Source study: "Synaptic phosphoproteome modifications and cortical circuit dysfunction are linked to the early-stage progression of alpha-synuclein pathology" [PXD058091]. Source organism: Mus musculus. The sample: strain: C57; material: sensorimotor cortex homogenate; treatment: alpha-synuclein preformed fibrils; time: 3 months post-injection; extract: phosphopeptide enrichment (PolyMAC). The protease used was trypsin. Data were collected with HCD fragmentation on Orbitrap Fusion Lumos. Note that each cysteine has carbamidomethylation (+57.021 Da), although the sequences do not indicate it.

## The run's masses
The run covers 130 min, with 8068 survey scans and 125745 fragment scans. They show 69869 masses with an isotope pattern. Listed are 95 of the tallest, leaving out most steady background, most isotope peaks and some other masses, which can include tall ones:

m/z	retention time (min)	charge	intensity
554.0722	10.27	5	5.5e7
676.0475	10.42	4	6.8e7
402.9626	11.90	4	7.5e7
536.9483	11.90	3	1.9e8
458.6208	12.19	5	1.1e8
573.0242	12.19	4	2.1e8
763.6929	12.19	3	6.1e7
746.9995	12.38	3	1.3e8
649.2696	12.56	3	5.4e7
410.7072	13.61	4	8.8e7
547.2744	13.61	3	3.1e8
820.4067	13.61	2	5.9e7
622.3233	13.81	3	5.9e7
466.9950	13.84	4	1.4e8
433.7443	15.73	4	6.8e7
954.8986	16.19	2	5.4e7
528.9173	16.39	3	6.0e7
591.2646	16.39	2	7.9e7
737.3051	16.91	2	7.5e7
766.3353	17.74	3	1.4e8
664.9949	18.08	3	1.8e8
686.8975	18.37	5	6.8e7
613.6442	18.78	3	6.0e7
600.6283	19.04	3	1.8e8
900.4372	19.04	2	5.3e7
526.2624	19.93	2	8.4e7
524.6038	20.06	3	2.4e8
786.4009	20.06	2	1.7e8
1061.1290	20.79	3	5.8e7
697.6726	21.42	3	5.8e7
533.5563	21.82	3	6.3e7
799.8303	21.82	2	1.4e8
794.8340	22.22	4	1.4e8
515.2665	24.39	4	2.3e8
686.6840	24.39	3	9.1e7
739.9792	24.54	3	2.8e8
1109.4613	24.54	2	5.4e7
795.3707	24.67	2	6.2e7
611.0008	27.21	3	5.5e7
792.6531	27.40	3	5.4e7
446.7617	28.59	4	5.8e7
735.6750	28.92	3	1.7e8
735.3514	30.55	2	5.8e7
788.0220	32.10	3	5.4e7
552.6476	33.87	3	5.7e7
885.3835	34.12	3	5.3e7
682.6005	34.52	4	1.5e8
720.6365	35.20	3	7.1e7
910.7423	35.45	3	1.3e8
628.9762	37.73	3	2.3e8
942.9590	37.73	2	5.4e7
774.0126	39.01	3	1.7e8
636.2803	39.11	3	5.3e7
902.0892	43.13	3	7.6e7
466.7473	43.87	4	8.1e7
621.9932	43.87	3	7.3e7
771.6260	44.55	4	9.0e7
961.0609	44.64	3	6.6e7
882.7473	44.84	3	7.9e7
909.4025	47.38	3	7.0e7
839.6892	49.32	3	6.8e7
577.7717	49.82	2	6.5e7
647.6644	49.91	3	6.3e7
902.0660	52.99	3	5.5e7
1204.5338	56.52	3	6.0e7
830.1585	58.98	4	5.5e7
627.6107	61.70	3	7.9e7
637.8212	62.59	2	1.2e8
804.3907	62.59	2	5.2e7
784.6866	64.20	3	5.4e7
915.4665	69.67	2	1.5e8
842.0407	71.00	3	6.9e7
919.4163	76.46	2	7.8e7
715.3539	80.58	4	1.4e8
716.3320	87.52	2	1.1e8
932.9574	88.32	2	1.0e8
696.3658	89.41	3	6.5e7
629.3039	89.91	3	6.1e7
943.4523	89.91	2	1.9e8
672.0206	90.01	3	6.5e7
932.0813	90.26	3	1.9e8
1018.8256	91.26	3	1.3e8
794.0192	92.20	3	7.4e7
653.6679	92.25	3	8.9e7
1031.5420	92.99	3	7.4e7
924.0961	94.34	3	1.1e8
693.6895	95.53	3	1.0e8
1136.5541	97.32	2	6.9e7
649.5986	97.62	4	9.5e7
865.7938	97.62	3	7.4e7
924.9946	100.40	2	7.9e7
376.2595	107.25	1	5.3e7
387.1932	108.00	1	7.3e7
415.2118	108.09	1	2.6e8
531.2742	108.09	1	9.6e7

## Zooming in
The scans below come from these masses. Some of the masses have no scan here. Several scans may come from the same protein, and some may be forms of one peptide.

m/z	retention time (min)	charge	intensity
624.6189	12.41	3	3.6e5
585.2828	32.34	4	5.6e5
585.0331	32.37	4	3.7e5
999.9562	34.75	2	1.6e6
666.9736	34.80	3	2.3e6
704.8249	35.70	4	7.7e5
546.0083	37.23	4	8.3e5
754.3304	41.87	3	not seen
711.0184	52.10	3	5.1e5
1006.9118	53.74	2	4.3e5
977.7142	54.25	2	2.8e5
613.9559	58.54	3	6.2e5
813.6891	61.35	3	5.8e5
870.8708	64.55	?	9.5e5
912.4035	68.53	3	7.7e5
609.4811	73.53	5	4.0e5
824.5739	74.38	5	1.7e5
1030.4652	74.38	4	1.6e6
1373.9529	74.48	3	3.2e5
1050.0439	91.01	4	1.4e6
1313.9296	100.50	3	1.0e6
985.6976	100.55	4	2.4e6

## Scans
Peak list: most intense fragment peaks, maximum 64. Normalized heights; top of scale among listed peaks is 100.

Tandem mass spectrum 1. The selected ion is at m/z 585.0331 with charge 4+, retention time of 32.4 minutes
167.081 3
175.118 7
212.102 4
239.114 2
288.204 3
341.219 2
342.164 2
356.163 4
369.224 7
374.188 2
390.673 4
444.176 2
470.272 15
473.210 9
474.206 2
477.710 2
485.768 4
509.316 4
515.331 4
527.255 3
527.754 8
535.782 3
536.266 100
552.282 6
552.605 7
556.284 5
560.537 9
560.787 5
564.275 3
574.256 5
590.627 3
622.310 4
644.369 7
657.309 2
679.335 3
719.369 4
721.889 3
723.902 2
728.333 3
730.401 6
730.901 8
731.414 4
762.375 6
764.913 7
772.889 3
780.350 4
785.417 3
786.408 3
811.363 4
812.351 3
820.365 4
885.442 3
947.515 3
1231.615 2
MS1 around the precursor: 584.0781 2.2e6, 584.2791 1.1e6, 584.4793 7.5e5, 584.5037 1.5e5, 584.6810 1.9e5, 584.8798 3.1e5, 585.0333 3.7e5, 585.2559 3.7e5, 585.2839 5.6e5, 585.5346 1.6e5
Interpreted peaks: 175.118 -> y1, 369.224 -> y3, 470.272 -> y4, 785.417 -> y7, 730.401 -> y14++, 622.310 -> y17+++, 473.210 -> b5, 574.256 -> b6, 356.163 -> b7++, 728.333 -> b14++, 820.365 -> b16++, 721.889 -> y14-NH3++, 764.913 -> y15-H3PO4++, 780.350 -> b8-H3PO4, 390.673 -> b8-H3PO4++, 679.335 -> b14-H3PO4++, 811.363 -> b16-H2O++, 885.442 -> b18-H3PO4++, 560.537 -> p-H3PO4++++, 560.787 -> p-H3PO4++++ M+1, 730.901 -> y14++ M+1
ID: RSGGDTHS(ph)PPRGLGPSIDTPPR
Match probability: 90%
Other candidates: none in contention
From: SLIT-ROBO Rho GTPase-activating protein 3 (Srgap3, Q812A2)

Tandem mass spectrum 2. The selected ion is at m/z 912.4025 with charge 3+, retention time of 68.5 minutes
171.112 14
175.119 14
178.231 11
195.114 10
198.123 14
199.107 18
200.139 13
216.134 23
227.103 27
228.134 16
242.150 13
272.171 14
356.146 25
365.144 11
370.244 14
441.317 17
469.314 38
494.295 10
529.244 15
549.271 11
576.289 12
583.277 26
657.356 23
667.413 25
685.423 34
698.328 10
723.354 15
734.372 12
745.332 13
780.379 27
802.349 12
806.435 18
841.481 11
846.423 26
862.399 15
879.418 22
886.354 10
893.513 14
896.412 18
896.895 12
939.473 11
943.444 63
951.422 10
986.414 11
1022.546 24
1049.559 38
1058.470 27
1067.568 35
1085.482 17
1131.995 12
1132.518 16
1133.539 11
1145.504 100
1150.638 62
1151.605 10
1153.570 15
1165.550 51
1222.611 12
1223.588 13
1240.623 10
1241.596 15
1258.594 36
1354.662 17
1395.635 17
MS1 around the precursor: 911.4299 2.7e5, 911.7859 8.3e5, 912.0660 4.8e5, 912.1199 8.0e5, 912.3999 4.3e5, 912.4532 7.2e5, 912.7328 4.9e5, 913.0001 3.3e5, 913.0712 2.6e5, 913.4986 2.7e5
Interpreted peaks: 175.119 -> y1, 576.289 -> y6, 723.354 -> y7, 780.379 -> y8, 943.444 -> y9, 1058.470 -> y10, 1145.504 -> y11, 1258.594 -> y12, 1395.635 -> y13, 698.328 -> y13++, 896.412 -> y17-H3PO4++
ID: ASSKNDLQS(ph)PTEHISDYGFGGVMGR via the M+2 peak
Match probability: 75%
Other candidates: none in contention
From: SLIT-ROBO Rho GTPase-activating protein 3 (Srgap3, Q812A2), if the peptide is right

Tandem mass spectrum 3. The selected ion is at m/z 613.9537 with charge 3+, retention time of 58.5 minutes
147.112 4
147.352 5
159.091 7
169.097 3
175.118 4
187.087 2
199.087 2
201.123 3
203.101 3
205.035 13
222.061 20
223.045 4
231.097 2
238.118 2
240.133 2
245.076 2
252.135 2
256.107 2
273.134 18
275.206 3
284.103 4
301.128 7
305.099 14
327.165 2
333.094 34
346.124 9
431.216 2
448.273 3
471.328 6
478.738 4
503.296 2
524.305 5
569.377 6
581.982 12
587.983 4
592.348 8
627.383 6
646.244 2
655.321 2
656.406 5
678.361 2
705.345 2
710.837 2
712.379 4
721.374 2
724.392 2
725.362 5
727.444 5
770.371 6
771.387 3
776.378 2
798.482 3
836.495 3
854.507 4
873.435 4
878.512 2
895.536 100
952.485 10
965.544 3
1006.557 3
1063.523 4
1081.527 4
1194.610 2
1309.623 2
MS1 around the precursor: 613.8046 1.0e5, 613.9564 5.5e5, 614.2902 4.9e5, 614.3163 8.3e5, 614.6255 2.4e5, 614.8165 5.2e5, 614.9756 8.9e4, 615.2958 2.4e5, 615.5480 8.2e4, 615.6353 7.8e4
Interpreted peaks: 147.112 -> y1, 275.206 -> y2, 471.328 -> y4, 725.362 -> y6, 952.485 -> y9, 1081.527 -> y10, 1194.610 -> y11, 655.321 -> y12++, 770.371 -> y14++, 301.128 -> b2, 646.244 -> b5, 627.383 -> y6-H3PO4, 854.507 -> y9-H3PO4, 1063.523 -> y10-H2O, 710.837 -> y13-H2O++, 721.374 -> y14-H3PO4++, 284.103 -> b2-NH3, 273.134 -> a2, 346.124 -> TED internal, 159.091 -> imm. W
ID: NWTEDIEGGISS(ph)PVKK
Match probability: 80%
Other candidates: NWTEDIEGGIS(ph)SPVKK, 20%
Too few site-determining ions to place the modification firmly.
From: Nuclear factor 1 C-type (Nfic, P70255)

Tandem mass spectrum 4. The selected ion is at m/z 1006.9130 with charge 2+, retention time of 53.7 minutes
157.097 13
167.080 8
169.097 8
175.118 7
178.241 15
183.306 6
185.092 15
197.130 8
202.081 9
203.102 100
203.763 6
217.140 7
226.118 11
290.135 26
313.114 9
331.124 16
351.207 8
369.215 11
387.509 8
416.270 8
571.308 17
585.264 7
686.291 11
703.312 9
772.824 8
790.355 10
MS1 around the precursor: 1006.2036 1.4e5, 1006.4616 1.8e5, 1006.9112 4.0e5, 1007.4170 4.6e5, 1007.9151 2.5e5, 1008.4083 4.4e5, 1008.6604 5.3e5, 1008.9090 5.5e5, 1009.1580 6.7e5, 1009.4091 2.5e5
Interpreted peaks: 203.102 -> y2, 290.135 -> y3, 571.308 -> y6, 202.081 -> b2, 331.124 -> b3, 703.312 -> b6, 185.092 -> y2-H2O, 313.114 -> b3-H2O, 169.097 -> PA internal, 369.215 -> SPAL internal
ID: SNECLVSDS(ph)PEGSPALSPS
Match probability: 50%
Other candidates: SNECLVSDSPEGS(ph)PALSPS, 35%
Too few site-determining ions to place the modification firmly.
From: RUN domain-containing protein 3A (Rundc3a, O08576)

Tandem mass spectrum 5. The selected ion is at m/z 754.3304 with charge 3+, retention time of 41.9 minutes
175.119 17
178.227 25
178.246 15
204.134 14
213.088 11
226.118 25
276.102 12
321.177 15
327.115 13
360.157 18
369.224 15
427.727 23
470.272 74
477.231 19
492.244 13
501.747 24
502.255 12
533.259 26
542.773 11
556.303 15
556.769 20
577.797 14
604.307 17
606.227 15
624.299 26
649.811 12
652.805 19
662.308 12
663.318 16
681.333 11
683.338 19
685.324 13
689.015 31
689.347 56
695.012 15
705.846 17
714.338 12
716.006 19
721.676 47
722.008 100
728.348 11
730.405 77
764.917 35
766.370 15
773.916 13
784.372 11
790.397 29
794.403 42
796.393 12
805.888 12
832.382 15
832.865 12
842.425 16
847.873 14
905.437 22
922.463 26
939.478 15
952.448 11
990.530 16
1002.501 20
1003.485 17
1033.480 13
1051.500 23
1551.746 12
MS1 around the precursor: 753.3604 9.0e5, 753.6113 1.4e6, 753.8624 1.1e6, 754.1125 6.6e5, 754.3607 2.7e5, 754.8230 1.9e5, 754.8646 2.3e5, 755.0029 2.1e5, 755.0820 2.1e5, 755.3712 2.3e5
Relative to scan 1, the neutral mass is about 76.13 Da lighter. Recurring here: scan 1's y1, y3, y4 and y14++.
Interpreted peaks: 175.119 -> y1, 369.224 -> y3, 470.272 -> y4, 730.405 -> y14++, 922.463 -> y9-NH3, 764.917 -> y15-H3PO4++, 721.676 -> p-H3PO4+++, 722.008 -> p-H3PO4+++ M+1
ID: S(ph)GGDTHS(ph)PPRGLGPSIDTPPR
Match probability: 60%
Other candidates: SGGDT(ph)HS(ph)PPRGLGPSIDTPPR, 20%; S(ph)GGDT(ph)HSPPRGLGPSIDTPPR, 10%
Too few site-determining ions to place the modification firmly.
From: SLIT-ROBO Rho GTPase-activating protein 3 (Srgap3, Q812A2)

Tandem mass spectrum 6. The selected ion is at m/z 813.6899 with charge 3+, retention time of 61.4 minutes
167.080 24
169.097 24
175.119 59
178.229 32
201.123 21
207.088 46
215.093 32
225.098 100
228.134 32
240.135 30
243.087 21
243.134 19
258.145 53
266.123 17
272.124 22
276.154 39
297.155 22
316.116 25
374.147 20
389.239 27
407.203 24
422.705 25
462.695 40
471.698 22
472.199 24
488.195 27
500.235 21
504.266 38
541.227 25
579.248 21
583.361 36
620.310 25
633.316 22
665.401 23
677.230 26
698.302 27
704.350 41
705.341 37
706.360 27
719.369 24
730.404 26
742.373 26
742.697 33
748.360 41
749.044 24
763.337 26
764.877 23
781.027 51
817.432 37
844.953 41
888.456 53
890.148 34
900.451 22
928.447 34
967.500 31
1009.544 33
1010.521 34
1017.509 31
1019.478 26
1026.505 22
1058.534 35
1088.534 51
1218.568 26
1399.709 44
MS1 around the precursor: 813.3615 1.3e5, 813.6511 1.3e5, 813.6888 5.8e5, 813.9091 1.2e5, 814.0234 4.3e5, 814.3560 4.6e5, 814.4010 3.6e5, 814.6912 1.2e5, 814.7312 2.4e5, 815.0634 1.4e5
Interpreted peaks: 276.154 -> y2, 389.239 -> y3, 504.266 -> y4, 633.316 -> y5, 704.350 -> y6, 817.432 -> y7, 888.456 -> y8, 1017.509 -> y9, 1088.534 -> y10, 225.098 -> b2, 677.230 -> b6, 471.698 -> b8++, 258.145 -> y2-H2O, 1399.709 -> y13-H3PO4, 207.088 -> b2-H2O, 407.203 -> b4-H3PO4, 579.248 -> b6-H3PO4, 422.705 -> b8-H3PO4++, 462.695 -> b8-H2O++, 781.027 -> p-H3PO4+++, 272.124 -> AEA internal, 316.116 -> AED internal, 472.199 -> b8++ M+1
ID: HSS(ph)LGDHKS(ph)LEAEALAEDIEK
Match probability: 90%
Other candidates: HS(ph)SLGDHKS(ph)LEAEALAEDIEK, 10%
Too few site-determining ions to place the modification firmly.
From: SLIT-ROBO Rho GTPase-activating protein 3 (Srgap3, Q812A2)

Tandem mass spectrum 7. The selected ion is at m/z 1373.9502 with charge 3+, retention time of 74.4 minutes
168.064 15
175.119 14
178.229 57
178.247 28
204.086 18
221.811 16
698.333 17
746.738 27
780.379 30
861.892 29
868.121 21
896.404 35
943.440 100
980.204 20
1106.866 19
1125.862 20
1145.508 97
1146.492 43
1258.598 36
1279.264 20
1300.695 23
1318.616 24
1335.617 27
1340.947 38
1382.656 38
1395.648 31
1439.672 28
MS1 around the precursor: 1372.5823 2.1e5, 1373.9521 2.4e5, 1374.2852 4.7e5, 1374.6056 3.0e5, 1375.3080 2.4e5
Interpreted peaks: 175.119 -> y1, 780.379 -> y8, 943.440 -> y9, 1145.508 -> y11, 1258.598 -> y12, 1395.648 -> y13, 698.333 -> y13++, 861.892 -> y16++, 896.404 -> y17-H3PO4++, 1439.672 -> b15-H2O, 1340.947 -> p-H3PO4+++
ID: ADSEASSGPLLDDKASSKNDLQS(ph)PTEHISDYGFGGVMGR via the M+1 peak
Match probability: 40%
Other candidates: ADSEASSGPLLDDKASS(ph)KNDLQSPTEHISDYGFGGVMGR via the M+1 peak, 5%; ADSEASSGPLLDDKAS(ph)SKNDLQSPTEHISDYGFGGVMGR via the M+1 peak, 5%
Too few site-determining ions to place the modification firmly.
From: SLIT-ROBO Rho GTPase-activating protein 3 (Srgap3, Q812A2), if the peptide is right

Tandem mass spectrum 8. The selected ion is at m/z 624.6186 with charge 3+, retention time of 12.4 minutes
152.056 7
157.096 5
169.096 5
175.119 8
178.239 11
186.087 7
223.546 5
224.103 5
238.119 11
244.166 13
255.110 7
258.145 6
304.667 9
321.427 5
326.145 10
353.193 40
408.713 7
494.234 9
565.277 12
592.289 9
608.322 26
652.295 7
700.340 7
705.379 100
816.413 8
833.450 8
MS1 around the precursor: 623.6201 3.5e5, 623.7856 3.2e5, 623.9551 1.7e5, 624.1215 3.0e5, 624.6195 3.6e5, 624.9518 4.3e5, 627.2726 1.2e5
Interpreted peaks: 175.119 -> y1, 608.322 -> y5, 304.667 -> y5++, 705.379 -> y6, 353.193 -> y6++, 186.087 -> b3, 816.413 -> y7-NH3, 408.713 -> y7-NH3++, 326.145 -> b5-H3PO4, 494.234 -> b7-H3PO4, 565.277 -> b8-H3PO4, 169.096 -> PA internal
ID: AGGAS(ph)PAASSTTQPPAQHR
Match probability: 85%
Other candidates: AGGASPAASS(ph)TTQPPAQHR, 5%
Too few site-determining ions to place the modification firmly.
From: Interferon regulatory factor 2-binding protein 1 (Irf2bp1, Q8R3Y8)

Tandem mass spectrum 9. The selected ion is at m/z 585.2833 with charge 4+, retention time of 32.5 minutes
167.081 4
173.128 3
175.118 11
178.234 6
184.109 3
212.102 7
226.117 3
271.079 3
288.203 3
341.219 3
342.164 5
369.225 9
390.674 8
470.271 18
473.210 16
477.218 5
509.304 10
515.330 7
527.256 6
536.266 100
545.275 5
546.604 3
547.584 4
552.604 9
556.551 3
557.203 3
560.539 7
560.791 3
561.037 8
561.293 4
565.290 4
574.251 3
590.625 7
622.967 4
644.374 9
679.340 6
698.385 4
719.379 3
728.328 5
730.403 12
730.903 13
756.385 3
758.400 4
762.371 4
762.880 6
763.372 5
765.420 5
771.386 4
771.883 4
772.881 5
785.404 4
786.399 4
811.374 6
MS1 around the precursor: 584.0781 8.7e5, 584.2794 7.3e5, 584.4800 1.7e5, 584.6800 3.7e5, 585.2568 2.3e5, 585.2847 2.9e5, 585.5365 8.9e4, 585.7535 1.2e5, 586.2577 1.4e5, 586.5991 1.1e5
Interpreted peaks: 175.118 -> y1, 369.225 -> y3, 470.271 -> y4, 698.385 -> y6, 785.404 -> y7, 730.403 -> y14++, 473.210 -> b5, 574.251 -> b6, 728.328 -> b14++, 390.674 -> b8-H3PO4++, 679.340 -> b14-H3PO4++, 771.386 -> b16-H3PO4++, 811.374 -> b16-H2O++, 560.539 -> p-H3PO4++++, 560.791 -> p-H3PO4++++ M+1, 561.037 -> p-H3PO4++++ M+2, 561.293 -> p-H3PO4++++ M+3, 730.903 -> y14++ M+1, 771.883 -> b16-H3PO4++ M+1
ID: RSGGDTHS(ph)PPRGLGPSIDTPPR via the M+1 peak
Match probability: 85%
Other candidates: RSGGDT(ph)HSPPRGLGPSIDTPPR via the M+1 peak, 5%
Too few site-determining ions to place the modification firmly.
From: SLIT-ROBO Rho GTPase-activating protein 3 (Srgap3, Q812A2)

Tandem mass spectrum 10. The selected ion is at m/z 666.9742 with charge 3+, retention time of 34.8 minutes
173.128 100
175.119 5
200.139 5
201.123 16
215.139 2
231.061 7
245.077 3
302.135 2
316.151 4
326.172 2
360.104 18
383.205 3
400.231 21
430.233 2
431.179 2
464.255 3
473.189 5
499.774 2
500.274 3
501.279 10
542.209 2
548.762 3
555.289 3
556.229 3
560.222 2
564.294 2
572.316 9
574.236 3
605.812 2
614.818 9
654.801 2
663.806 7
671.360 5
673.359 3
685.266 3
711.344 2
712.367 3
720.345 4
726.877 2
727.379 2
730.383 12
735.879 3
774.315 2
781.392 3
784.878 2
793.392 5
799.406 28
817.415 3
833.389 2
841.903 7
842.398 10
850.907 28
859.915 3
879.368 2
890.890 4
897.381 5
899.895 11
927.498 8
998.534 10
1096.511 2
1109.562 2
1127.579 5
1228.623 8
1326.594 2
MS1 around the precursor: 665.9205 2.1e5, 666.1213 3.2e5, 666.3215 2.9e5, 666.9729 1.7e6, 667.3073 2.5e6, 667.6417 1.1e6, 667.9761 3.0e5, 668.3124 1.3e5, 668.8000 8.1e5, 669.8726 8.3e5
Interpreted peaks: 175.119 -> y1, 400.231 -> y3, 501.279 -> y4, 572.316 -> y5, 673.359 -> y6, 730.383 -> y7, 897.381 -> y8, 1096.511 -> y10, 548.762 -> y10++, 1326.594 -> y12, 663.806 -> y12++, 720.345 -> y13++, 784.878 -> y14++, 899.895 -> y16++, 201.123 -> b2, 316.151 -> b3, 431.179 -> b4, 560.222 -> b5, 383.205 -> y3-NH3, 555.289 -> y5-NH3, 712.367 -> y7-H2O, 799.406 -> y8-H3PO4, 879.368 -> y8-H2O, 927.498 -> y9-H3PO4, 464.255 -> y9-H3PO4++, 998.534 -> y10-H3PO4, 499.774 -> y10-H3PO4++, 1127.579 -> y11-H3PO4, 564.294 -> y11-H3PO4++, 1228.623 -> y12-H3PO4, 614.818 -> y12-H3PO4++, 654.801 -> y12-H2O++, 671.360 -> y13-H3PO4++, 711.344 -> y13-H2O++, 735.879 -> y14-H3PO4++, 793.392 -> y15-H3PO4++, 850.907 -> y16-H3PO4++, 890.890 -> y16-H2O++, 542.209 -> b5-H2O, 173.128 -> a2, 200.139 -> AK internal, 215.139 -> IT internal, 231.061 -> DD internal, 245.077 -> DE internal, 302.135 -> TEA internal, 360.104 -> DDE internal, 430.233 -> TEAK internal, 473.189 -> IDDE internal, 500.274 -> y10-H3PO4++ M+1
ID: SIDDEITEAKS(ph)GTATPQR
Match probability: 98%
Other candidates: none in contention
From: 5'-AMP-activated protein kinase catalytic subunit alpha-1 (Prkaa1, Q5EG47)

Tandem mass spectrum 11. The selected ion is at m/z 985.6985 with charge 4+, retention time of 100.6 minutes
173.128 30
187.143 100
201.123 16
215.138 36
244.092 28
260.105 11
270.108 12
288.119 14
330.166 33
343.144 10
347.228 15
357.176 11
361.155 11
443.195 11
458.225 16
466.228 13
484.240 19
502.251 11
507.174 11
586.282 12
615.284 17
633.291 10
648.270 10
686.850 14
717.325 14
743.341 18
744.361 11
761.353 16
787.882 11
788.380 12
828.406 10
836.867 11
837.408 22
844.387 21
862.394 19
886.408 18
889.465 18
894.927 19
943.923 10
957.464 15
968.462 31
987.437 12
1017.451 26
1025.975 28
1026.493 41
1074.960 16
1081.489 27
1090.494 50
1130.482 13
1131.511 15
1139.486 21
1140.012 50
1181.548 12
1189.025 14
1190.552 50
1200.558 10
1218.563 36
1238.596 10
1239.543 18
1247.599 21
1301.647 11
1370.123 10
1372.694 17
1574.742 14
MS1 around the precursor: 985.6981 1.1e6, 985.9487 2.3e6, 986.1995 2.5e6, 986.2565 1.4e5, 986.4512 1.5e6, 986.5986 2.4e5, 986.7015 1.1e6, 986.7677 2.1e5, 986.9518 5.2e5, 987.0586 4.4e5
Interpreted peaks: 347.228 -> y3, 987.437 -> y8, 836.867 -> y14++, 886.408 -> y15++, 943.923 -> y16++, 1017.451 -> y17++, 1074.960 -> y18++, 1139.486 -> y19++, 1189.025 -> y20++, 1239.543 -> y21++, 215.138 -> b2, 330.166 -> b3, 502.251 -> b5, 633.291 -> b6, 761.353 -> b7, 862.394 -> b8, 1218.563 -> b11, 889.465 -> y8-H3PO4, 1301.647 -> y11-H3PO4, 1372.694 -> y12-H3PO4, 686.850 -> y12-H3PO4++, 744.361 -> y13-H3PO4++, 1574.742 -> y14-H3PO4, 787.882 -> y14-H3PO4++, 837.408 -> y15-H3PO4++, 894.927 -> y16-H3PO4++, 968.462 -> y17-H3PO4++, 1025.975 -> y18-H3PO4++, 1090.494 -> y19-H3PO4++, 1130.482 -> y19-H2O++, 1190.552 -> y21-H3PO4++, 1370.123 -> y24-H3PO4++, 484.240 -> b5-H2O, 615.284 -> b6-H2O, 743.341 -> b7-H2O, 844.387 -> b8-H2O, 957.464 -> b9-H2O, 1200.558 -> b11-H2O, 187.143 -> a2, 173.128 -> TV-CO internal, 201.123 -> TV internal, 244.092 -> QD internal, 260.105 -> MQ internal, 270.108 -> DAT-H2O internal, 288.119 -> DAT internal, 343.144 -> TMQ-H2O internal, 357.176 -> LQD internal, 361.155 -> TMQ internal, 458.225 -> TLQD internal, 507.174 -> EDFD internal, 788.380 -> y14-H3PO4++ M+1
ID: TLDATMQTLQDMLTVEDFDVSDAFQHSRS(ph)TESIK
Match probability: 40%
Other candidates: TLDATMQTLQDMLTVEDFDVSDAFQHS(ph)RSTESIK, 25%; TLDATMQTLQDMLTVEDFDVSDAFQHSRST(ph)ESIK, 25%
Too few site-determining ions to place the modification firmly.
From: SLIT-ROBO Rho GTPase-activating protein 3 (Srgap3, Q812A2)

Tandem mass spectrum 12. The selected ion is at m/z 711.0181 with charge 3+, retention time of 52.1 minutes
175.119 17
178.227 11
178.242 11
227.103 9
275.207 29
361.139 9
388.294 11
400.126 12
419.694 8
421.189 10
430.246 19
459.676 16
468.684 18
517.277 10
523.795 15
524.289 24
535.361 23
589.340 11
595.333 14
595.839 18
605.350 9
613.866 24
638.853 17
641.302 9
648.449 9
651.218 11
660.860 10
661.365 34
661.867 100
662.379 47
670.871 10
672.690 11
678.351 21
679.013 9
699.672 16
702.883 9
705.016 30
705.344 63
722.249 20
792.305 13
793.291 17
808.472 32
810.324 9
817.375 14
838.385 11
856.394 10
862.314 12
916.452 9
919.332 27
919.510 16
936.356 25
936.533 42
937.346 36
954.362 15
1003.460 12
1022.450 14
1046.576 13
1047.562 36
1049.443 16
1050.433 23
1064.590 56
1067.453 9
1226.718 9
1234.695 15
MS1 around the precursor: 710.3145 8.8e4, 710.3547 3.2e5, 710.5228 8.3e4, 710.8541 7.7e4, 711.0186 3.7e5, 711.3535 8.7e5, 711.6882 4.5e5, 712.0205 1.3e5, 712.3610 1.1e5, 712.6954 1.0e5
Interpreted peaks: 275.207 -> y2, 388.294 -> y3, 535.361 -> y4, 648.449 -> y5, 808.472 -> y6, 936.533 -> y7, 1064.590 -> y8, 589.340 -> y9++, 1234.695 -> y10, 661.365 -> y11++, 810.324 -> b7, 954.362 -> b9, 1067.453 -> b10, 919.510 -> y7-NH3, 1047.562 -> y8-NH3, 524.289 -> y8-NH3++, 651.218 -> b5-NH3, 641.302 -> b6-H3PO4, 722.249 -> b6-NH3, 361.139 -> b6-H2O++, 792.305 -> b7-H2O, 793.291 -> b7-NH3, 856.394 -> b9-H3PO4, 936.356 -> b9-H2O, 937.346 -> b9-NH3, 468.684 -> b9-H2O++, 1049.443 -> b10-H2O, 1050.433 -> b10-NH3, 678.351 -> p-H3PO4+++, 705.016 -> p-H2O+++, 705.344 -> p-NH3+++, 421.189 -> CLF internal
ID: QRSS(ph)EAASGIQQCLFLKK
Match probability: 50%
Other candidates: QRS(ph)SEAASGIQQCLFLKK, 45%
Too few site-determining ions to place the modification firmly.
From: E3 ubiquitin-protein ligase TRIM32 (Trim32, Q8CH72)

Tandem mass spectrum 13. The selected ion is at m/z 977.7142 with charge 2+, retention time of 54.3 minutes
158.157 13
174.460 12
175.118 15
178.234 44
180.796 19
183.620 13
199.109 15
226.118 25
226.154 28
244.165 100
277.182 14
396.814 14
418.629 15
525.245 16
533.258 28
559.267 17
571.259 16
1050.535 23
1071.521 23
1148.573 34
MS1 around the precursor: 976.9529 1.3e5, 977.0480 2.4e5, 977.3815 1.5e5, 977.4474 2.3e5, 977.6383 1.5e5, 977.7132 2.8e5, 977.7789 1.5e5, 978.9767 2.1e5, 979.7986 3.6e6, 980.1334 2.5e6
Interpreted peaks: -
ID: unassigned

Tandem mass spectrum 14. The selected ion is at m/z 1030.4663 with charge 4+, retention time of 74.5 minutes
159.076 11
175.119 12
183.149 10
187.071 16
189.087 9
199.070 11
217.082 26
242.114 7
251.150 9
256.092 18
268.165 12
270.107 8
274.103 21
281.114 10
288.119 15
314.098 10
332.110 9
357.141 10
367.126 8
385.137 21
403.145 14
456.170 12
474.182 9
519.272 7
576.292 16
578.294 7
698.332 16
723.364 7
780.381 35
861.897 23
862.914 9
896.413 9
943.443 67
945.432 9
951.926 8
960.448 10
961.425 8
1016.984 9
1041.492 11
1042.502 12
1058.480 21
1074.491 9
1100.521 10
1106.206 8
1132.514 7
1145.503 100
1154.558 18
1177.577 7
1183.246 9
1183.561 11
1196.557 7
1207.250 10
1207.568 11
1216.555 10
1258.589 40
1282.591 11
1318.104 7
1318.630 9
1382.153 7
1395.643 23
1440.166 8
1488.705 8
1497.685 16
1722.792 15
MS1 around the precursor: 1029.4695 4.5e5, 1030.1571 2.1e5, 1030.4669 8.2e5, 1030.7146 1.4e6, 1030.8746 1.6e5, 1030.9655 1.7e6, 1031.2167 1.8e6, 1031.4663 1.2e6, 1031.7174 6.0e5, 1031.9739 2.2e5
Interpreted peaks: 175.119 -> y1, 519.272 -> y5, 576.292 -> y6, 723.364 -> y7, 780.381 -> y8, 943.443 -> y9, 1058.480 -> y10, 1145.503 -> y11, 1258.589 -> y12, 1395.643 -> y13, 698.332 -> y13++, 1722.792 -> y16, 861.897 -> y16++, 1282.591 -> y36+++, 187.071 -> b2, 274.103 -> b3, 403.145 -> b4, 474.182 -> b5, 896.413 -> y17-H3PO4++, 1016.984 -> y19-H3PO4++, 1074.491 -> y20-H3PO4++, 1318.104 -> y25-H3PO4++, 256.092 -> b3-H2O, 385.137 -> b4-H2O, 456.170 -> b5-H2O, 159.076 -> a2, 189.087 -> SE-CO internal, 199.070 -> SE-H2O internal, 217.082 -> SE internal, 242.114 -> SGP internal, 251.150 -> HI internal, 268.165 -> GPL internal, 270.107 -> SEA-H2O internal, 288.119 -> SEA internal, 314.098 -> DSE-H2O internal, 332.110 -> DSE internal, 578.294 -> PTEHI internal
ID: ADSEASSGPLLDDKASSKNDLQS(ph)PTEHISDYGFGGVMGR
Match probability: 99%
Other candidates: none in contention
From: SLIT-ROBO Rho GTPase-activating protein 3 (Srgap3, Q812A2)

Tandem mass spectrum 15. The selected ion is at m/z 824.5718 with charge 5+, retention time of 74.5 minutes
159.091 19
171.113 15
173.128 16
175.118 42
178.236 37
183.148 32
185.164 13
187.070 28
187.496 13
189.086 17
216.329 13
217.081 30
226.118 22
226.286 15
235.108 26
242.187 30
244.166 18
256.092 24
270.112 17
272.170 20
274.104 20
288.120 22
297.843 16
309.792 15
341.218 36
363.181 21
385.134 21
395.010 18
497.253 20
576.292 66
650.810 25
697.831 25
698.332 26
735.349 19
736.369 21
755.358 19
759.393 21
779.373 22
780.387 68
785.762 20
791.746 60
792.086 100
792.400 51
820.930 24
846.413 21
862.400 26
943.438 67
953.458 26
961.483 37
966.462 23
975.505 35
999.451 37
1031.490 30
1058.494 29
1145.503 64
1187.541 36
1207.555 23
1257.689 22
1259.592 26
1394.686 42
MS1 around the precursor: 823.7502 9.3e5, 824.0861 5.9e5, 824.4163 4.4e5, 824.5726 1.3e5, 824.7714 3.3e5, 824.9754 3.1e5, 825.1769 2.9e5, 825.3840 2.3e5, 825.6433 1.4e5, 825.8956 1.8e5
Interpreted peaks: 175.118 -> y1, 363.181 -> y3, 576.292 -> y6, 780.387 -> y8, 943.438 -> y9, 1145.503 -> y11, 698.332 -> y13++, 187.070 -> b2, 274.104 -> b3, 256.092 -> b3-H2O, 385.134 -> b4-H2O, 288.120 -> SEA internal
ID: ADSEASSGPLLDDKASSKNDLQS(ph)PTEHISDYGFGGVMGR
Match probability: 25%
Other candidates: ADSEASS(ph)GPLLDDKASSKNDLQSPTEHISDYGFGGVMGR, 10%; ADSEASSGPLLDDKASS(ph)KNDLQSPTEHISDYGFGGVMGR, 5%; ADSEASSGPLLDDKAS(ph)SKNDLQSPTEHISDYGFGGVMGR, 5%
Too few site-determining ions to place the modification firmly.
From: SLIT-ROBO Rho GTPase-activating protein 3 (Srgap3, Q812A2), if the peptide is right

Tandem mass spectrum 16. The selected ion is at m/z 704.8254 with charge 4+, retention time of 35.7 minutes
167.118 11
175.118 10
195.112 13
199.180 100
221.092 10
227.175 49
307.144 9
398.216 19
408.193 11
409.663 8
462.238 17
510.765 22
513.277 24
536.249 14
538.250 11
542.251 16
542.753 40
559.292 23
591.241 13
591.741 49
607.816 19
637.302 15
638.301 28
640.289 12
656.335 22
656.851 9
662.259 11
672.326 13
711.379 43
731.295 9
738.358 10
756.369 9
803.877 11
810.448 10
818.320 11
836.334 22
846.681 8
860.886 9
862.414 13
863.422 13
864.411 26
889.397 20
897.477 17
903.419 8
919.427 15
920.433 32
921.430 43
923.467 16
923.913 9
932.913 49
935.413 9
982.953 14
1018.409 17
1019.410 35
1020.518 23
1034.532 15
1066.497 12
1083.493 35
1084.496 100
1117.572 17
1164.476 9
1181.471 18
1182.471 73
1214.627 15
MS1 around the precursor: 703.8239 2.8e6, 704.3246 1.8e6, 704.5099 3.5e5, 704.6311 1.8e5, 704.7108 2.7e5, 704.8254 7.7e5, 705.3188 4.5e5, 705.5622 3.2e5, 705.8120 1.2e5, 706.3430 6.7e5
Interpreted peaks: 175.118 -> y1, 923.467 -> y9, 462.238 -> y9++, 1020.518 -> y10, 510.765 -> y10++, 1117.572 -> y11, 559.292 -> y11++, 1214.627 -> y12, 607.816 -> y12++, 656.335 -> y13++
ID: HS(ph)YPGSHPAEPPAPPPPPPTHEGLGGR
Match probability: 35%
Other candidates: HSY(ph)PGSHPAEPPAPPPPPPTHEGLGGR, 20%
Too few site-determining ions to place the modification firmly.
From: Protein ELFN1 (Elfn1, Q8C8T7), if the peptide is right

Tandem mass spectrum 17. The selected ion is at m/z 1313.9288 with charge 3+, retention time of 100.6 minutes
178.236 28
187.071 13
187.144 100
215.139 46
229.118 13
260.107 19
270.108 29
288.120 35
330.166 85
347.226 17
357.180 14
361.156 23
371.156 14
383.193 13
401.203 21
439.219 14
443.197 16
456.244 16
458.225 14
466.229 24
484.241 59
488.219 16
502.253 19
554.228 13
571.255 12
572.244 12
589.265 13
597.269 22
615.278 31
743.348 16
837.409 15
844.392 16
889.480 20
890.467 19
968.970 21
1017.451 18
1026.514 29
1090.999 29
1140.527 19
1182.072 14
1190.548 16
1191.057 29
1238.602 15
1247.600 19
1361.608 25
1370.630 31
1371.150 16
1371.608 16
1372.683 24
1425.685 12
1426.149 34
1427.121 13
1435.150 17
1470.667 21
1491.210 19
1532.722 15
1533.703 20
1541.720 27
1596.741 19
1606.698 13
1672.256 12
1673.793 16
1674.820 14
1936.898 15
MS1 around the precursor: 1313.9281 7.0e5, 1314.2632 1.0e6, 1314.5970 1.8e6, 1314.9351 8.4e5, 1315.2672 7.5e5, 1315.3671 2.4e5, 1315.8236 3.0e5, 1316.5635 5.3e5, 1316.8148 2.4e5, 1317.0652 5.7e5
Interpreted peaks: 347.226 -> y3, 1470.667 -> y12, 1017.451 -> y17++, 1361.608 -> y23++, 215.139 -> b2, 330.166 -> b3, 401.203 -> b4, 502.253 -> b5, 889.480 -> y8-H3PO4, 1372.683 -> y12-H3PO4, 837.409 -> y15-H3PO4++, 1190.548 -> y21-H3PO4++, 383.193 -> b4-H2O, 484.241 -> b5-H2O, 615.278 -> b6-H2O, 844.392 -> b8-H2O, 187.144 -> a2, 187.071 -> DA internal, 229.118 -> LD internal, 260.107 -> MQ internal, 270.108 -> DAT-H2O internal, 288.120 -> DAT internal, 361.156 -> TMQ internal, 458.225 -> TLQD internal, 488.219 -> LQDM internal, 1191.057 -> y21-H3PO4++ M+1
ID: TLDATMQTLQDMLTVEDFDVSDAFQHSRS(ph)TESIK
Match probability: 40%
Other candidates: TLDATMQTLQDMLTVEDFDVSDAFQHS(ph)RSTESIK, 30%; TLDATMQTLQDMLTVEDFDVSDAFQHSRST(ph)ESIK, 15%
Too few site-determining ions to place the modification firmly.
From: SLIT-ROBO Rho GTPase-activating protein 3 (Srgap3, Q812A2)

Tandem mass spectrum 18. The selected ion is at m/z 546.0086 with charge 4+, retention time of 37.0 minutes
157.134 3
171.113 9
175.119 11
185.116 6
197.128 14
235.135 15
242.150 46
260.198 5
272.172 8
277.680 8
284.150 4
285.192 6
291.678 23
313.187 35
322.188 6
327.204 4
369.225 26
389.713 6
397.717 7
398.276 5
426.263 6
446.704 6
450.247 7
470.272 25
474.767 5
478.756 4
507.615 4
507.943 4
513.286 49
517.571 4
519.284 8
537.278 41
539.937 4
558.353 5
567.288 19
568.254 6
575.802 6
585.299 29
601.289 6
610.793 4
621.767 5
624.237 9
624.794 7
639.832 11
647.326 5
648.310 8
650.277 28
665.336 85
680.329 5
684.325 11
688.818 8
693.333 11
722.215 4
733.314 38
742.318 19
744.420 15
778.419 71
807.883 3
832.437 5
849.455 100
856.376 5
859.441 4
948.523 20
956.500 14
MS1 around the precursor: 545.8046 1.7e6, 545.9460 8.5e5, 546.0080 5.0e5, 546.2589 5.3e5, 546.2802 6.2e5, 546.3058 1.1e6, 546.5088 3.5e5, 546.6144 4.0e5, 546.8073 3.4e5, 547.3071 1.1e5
Compared with scan 1, this peptide measures about 156.10 Da lighter. Recurring here: scan 1's y1, y3 and y4. Moved by the same mass, divided by the ion's charge: scan 1's b14++ to 650.277 (b13++ here), b16++ to 742.318 (b15++ here).
Interpreted peaks: 175.119 -> y1, 272.172 -> y2, 369.225 -> y3, 185.116 -> y3++, 470.272 -> y4, 585.299 -> y5, 722.215 -> b7, 621.767 -> b12++, 650.277 -> b13++, 742.318 -> b15++, 856.376 -> b17++, 567.288 -> y5-H2O, 284.150 -> y5-H2O++, 624.237 -> b7-H3PO4, 601.289 -> b13-H3PO4++, 693.333 -> b15-H3PO4++, 733.314 -> b15-H2O++
ID: SGGDTHS(ph)PPRGLGPSIDTPPR
Match probability: 50%
Other candidates: SGGDT(ph)HSPPRGLGPSIDTPPR, 25%; S(ph)GGDTHSPPRGLGPSIDTPPR, 10%
Too few site-determining ions to place the modification firmly.
From: SLIT-ROBO Rho GTPase-activating protein 3 (Srgap3, Q812A2)
Probably co-isolated: AAVAIQSQFR, charge 2, m/z 545.80; its peaks: 242.150 -> b3, 313.187 -> b4, 322.188 -> y2, 450.247 -> y3, 537.278 -> y4, 665.336 -> y5, 778.419 -> y6, 849.455 -> y7, 948.523 -> y8

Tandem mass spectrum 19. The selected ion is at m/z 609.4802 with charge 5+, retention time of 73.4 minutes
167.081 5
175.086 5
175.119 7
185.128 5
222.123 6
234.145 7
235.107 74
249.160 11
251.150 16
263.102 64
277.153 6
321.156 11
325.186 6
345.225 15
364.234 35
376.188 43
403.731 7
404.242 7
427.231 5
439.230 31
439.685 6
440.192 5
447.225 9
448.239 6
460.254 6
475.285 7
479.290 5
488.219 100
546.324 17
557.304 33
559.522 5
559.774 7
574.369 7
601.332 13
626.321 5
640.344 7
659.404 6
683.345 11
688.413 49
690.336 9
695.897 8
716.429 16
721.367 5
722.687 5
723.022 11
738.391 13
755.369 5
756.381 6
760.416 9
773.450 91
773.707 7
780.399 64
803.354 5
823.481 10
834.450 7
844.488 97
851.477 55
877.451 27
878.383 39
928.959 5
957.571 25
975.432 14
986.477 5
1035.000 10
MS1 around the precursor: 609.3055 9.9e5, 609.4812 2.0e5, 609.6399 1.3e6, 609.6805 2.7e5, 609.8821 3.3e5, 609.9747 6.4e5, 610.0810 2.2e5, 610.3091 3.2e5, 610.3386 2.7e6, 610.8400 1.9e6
Interpreted peaks: 175.119 -> y1, 640.344 -> y10++, 427.231 -> y10+++, 755.369 -> y12++, 928.959 -> y15++, 986.477 -> y16++, 1035.000 -> y17++, 690.336 -> y17+++, 722.687 -> y18+++, 263.102 -> b2, 235.107 -> a2, 723.022 -> y18+++ M+1
ID: DFYLATS(ph)PPDSFLDDHHLTRPHPER
Match probability: 50%
Other candidates: DFY(ph)LATSPPDSFLDDHHLTRPHPER, 25%; DFYLAT(ph)SPPDSFLDDHHLTRPHPER, 10%
Too few site-determining ions to place the modification firmly.
From: 5'-AMP-activated protein kinase catalytic subunit alpha-1 (Prkaa1, Q5EG47)
Probably co-isolated: DFLAGGIAAAVSK, charge 2, m/z 610.34; its peaks: 234.145 -> y2, 376.188 -> b3, 447.225 -> b4, 475.285 -> y5, 546.324 -> y6, 659.404 -> y7, 716.429 -> y8, 773.450 -> y9, 844.488 -> y10, 957.571 -> y11

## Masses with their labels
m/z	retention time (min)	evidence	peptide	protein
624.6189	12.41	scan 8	AGGAS(ph)PAASSTTQPPAQHR (site uncertain)	Irf2bp1
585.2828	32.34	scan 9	RSGGDTHS(ph)PPRGLGPSIDTPPR via the M+1 peak (site uncertain)	Srgap3
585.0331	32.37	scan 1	RSGGDTHS(ph)PPRGLGPSIDTPPR	Srgap3
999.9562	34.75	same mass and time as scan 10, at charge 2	SIDDEITEAKS(ph)GTATPQR	Prkaa1
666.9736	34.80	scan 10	SIDDEITEAKS(ph)GTATPQR	Prkaa1
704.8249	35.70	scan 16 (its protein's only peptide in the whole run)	HS(ph)YPGSHPAEPPAPPPPPPTHEGLGGR (only a guess)	Elfn1, if the peptide is right (rests on one peptide)
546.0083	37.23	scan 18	SGGDTHS(ph)PPRGLGPSIDTPPR (site uncertain)	Srgap3
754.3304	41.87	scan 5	S(ph)GGDTHS(ph)PPRGLGPSIDTPPR (site uncertain)	Srgap3
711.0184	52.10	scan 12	QRSS(ph)EAASGIQQCLFLKK (site uncertain)	Trim32
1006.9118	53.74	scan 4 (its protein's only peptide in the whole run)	SNECLVSDS(ph)PEGSPALSPS (site uncertain)	Rundc3a (rests on one peptide)
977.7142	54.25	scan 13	unknown	-
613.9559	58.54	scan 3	NWTEDIEGGISS(ph)PVKK (site uncertain)	Nfic
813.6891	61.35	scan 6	HSS(ph)LGDHKS(ph)LEAEALAEDIEK (site uncertain)	Srgap3
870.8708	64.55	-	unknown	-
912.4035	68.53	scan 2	ASSKNDLQS(ph)PTEHISDYGFGGVMGR via the M+2 peak (uncertain)	Srgap3, if the peptide is right
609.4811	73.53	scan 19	DFYLATS(ph)PPDSFLDDHHLTRPHPER (site uncertain)	Prkaa1
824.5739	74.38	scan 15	ADSEASSGPLLDDKASSKNDLQS(ph)PTEHISDYGFGGVMGR (only a guess)	Srgap3, if the peptide is right
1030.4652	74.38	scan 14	ADSEASSGPLLDDKASSKNDLQS(ph)PTEHISDYGFGGVMGR	Srgap3
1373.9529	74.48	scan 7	ADSEASSGPLLDDKASSKNDLQS(ph)PTEHISDYGFGGVMGR via the M+1 peak (only a guess)	Srgap3, if the peptide is right
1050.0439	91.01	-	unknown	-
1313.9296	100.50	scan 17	TLDATMQTLQDMLTVEDFDVSDAFQHSRS(ph)TESIK (site uncertain)	Srgap3
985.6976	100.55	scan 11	TLDATMQTLQDMLTVEDFDVSDAFQHSRS(ph)TESIK (site uncertain)	Srgap3

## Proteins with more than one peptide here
- Scans 1, 5, 6, 9, 11, 14, 17 and 18: 5 peptides of SLIT-ROBO Rho GTPase-activating protein 3 (Srgap3, Q812A2). These scans cover residues 379-412, 815-853, 867-888 and 946-966 of its 1099 residues. Scans 2, 7 and 15 may belong here too.
- Scans 10 and 19: 2 peptides of 5'-AMP-activated protein kinase catalytic subunit alpha-1 (Prkaa1, Q5EG47). These scans cover residues 350-374 and 476-493 of its 559 residues.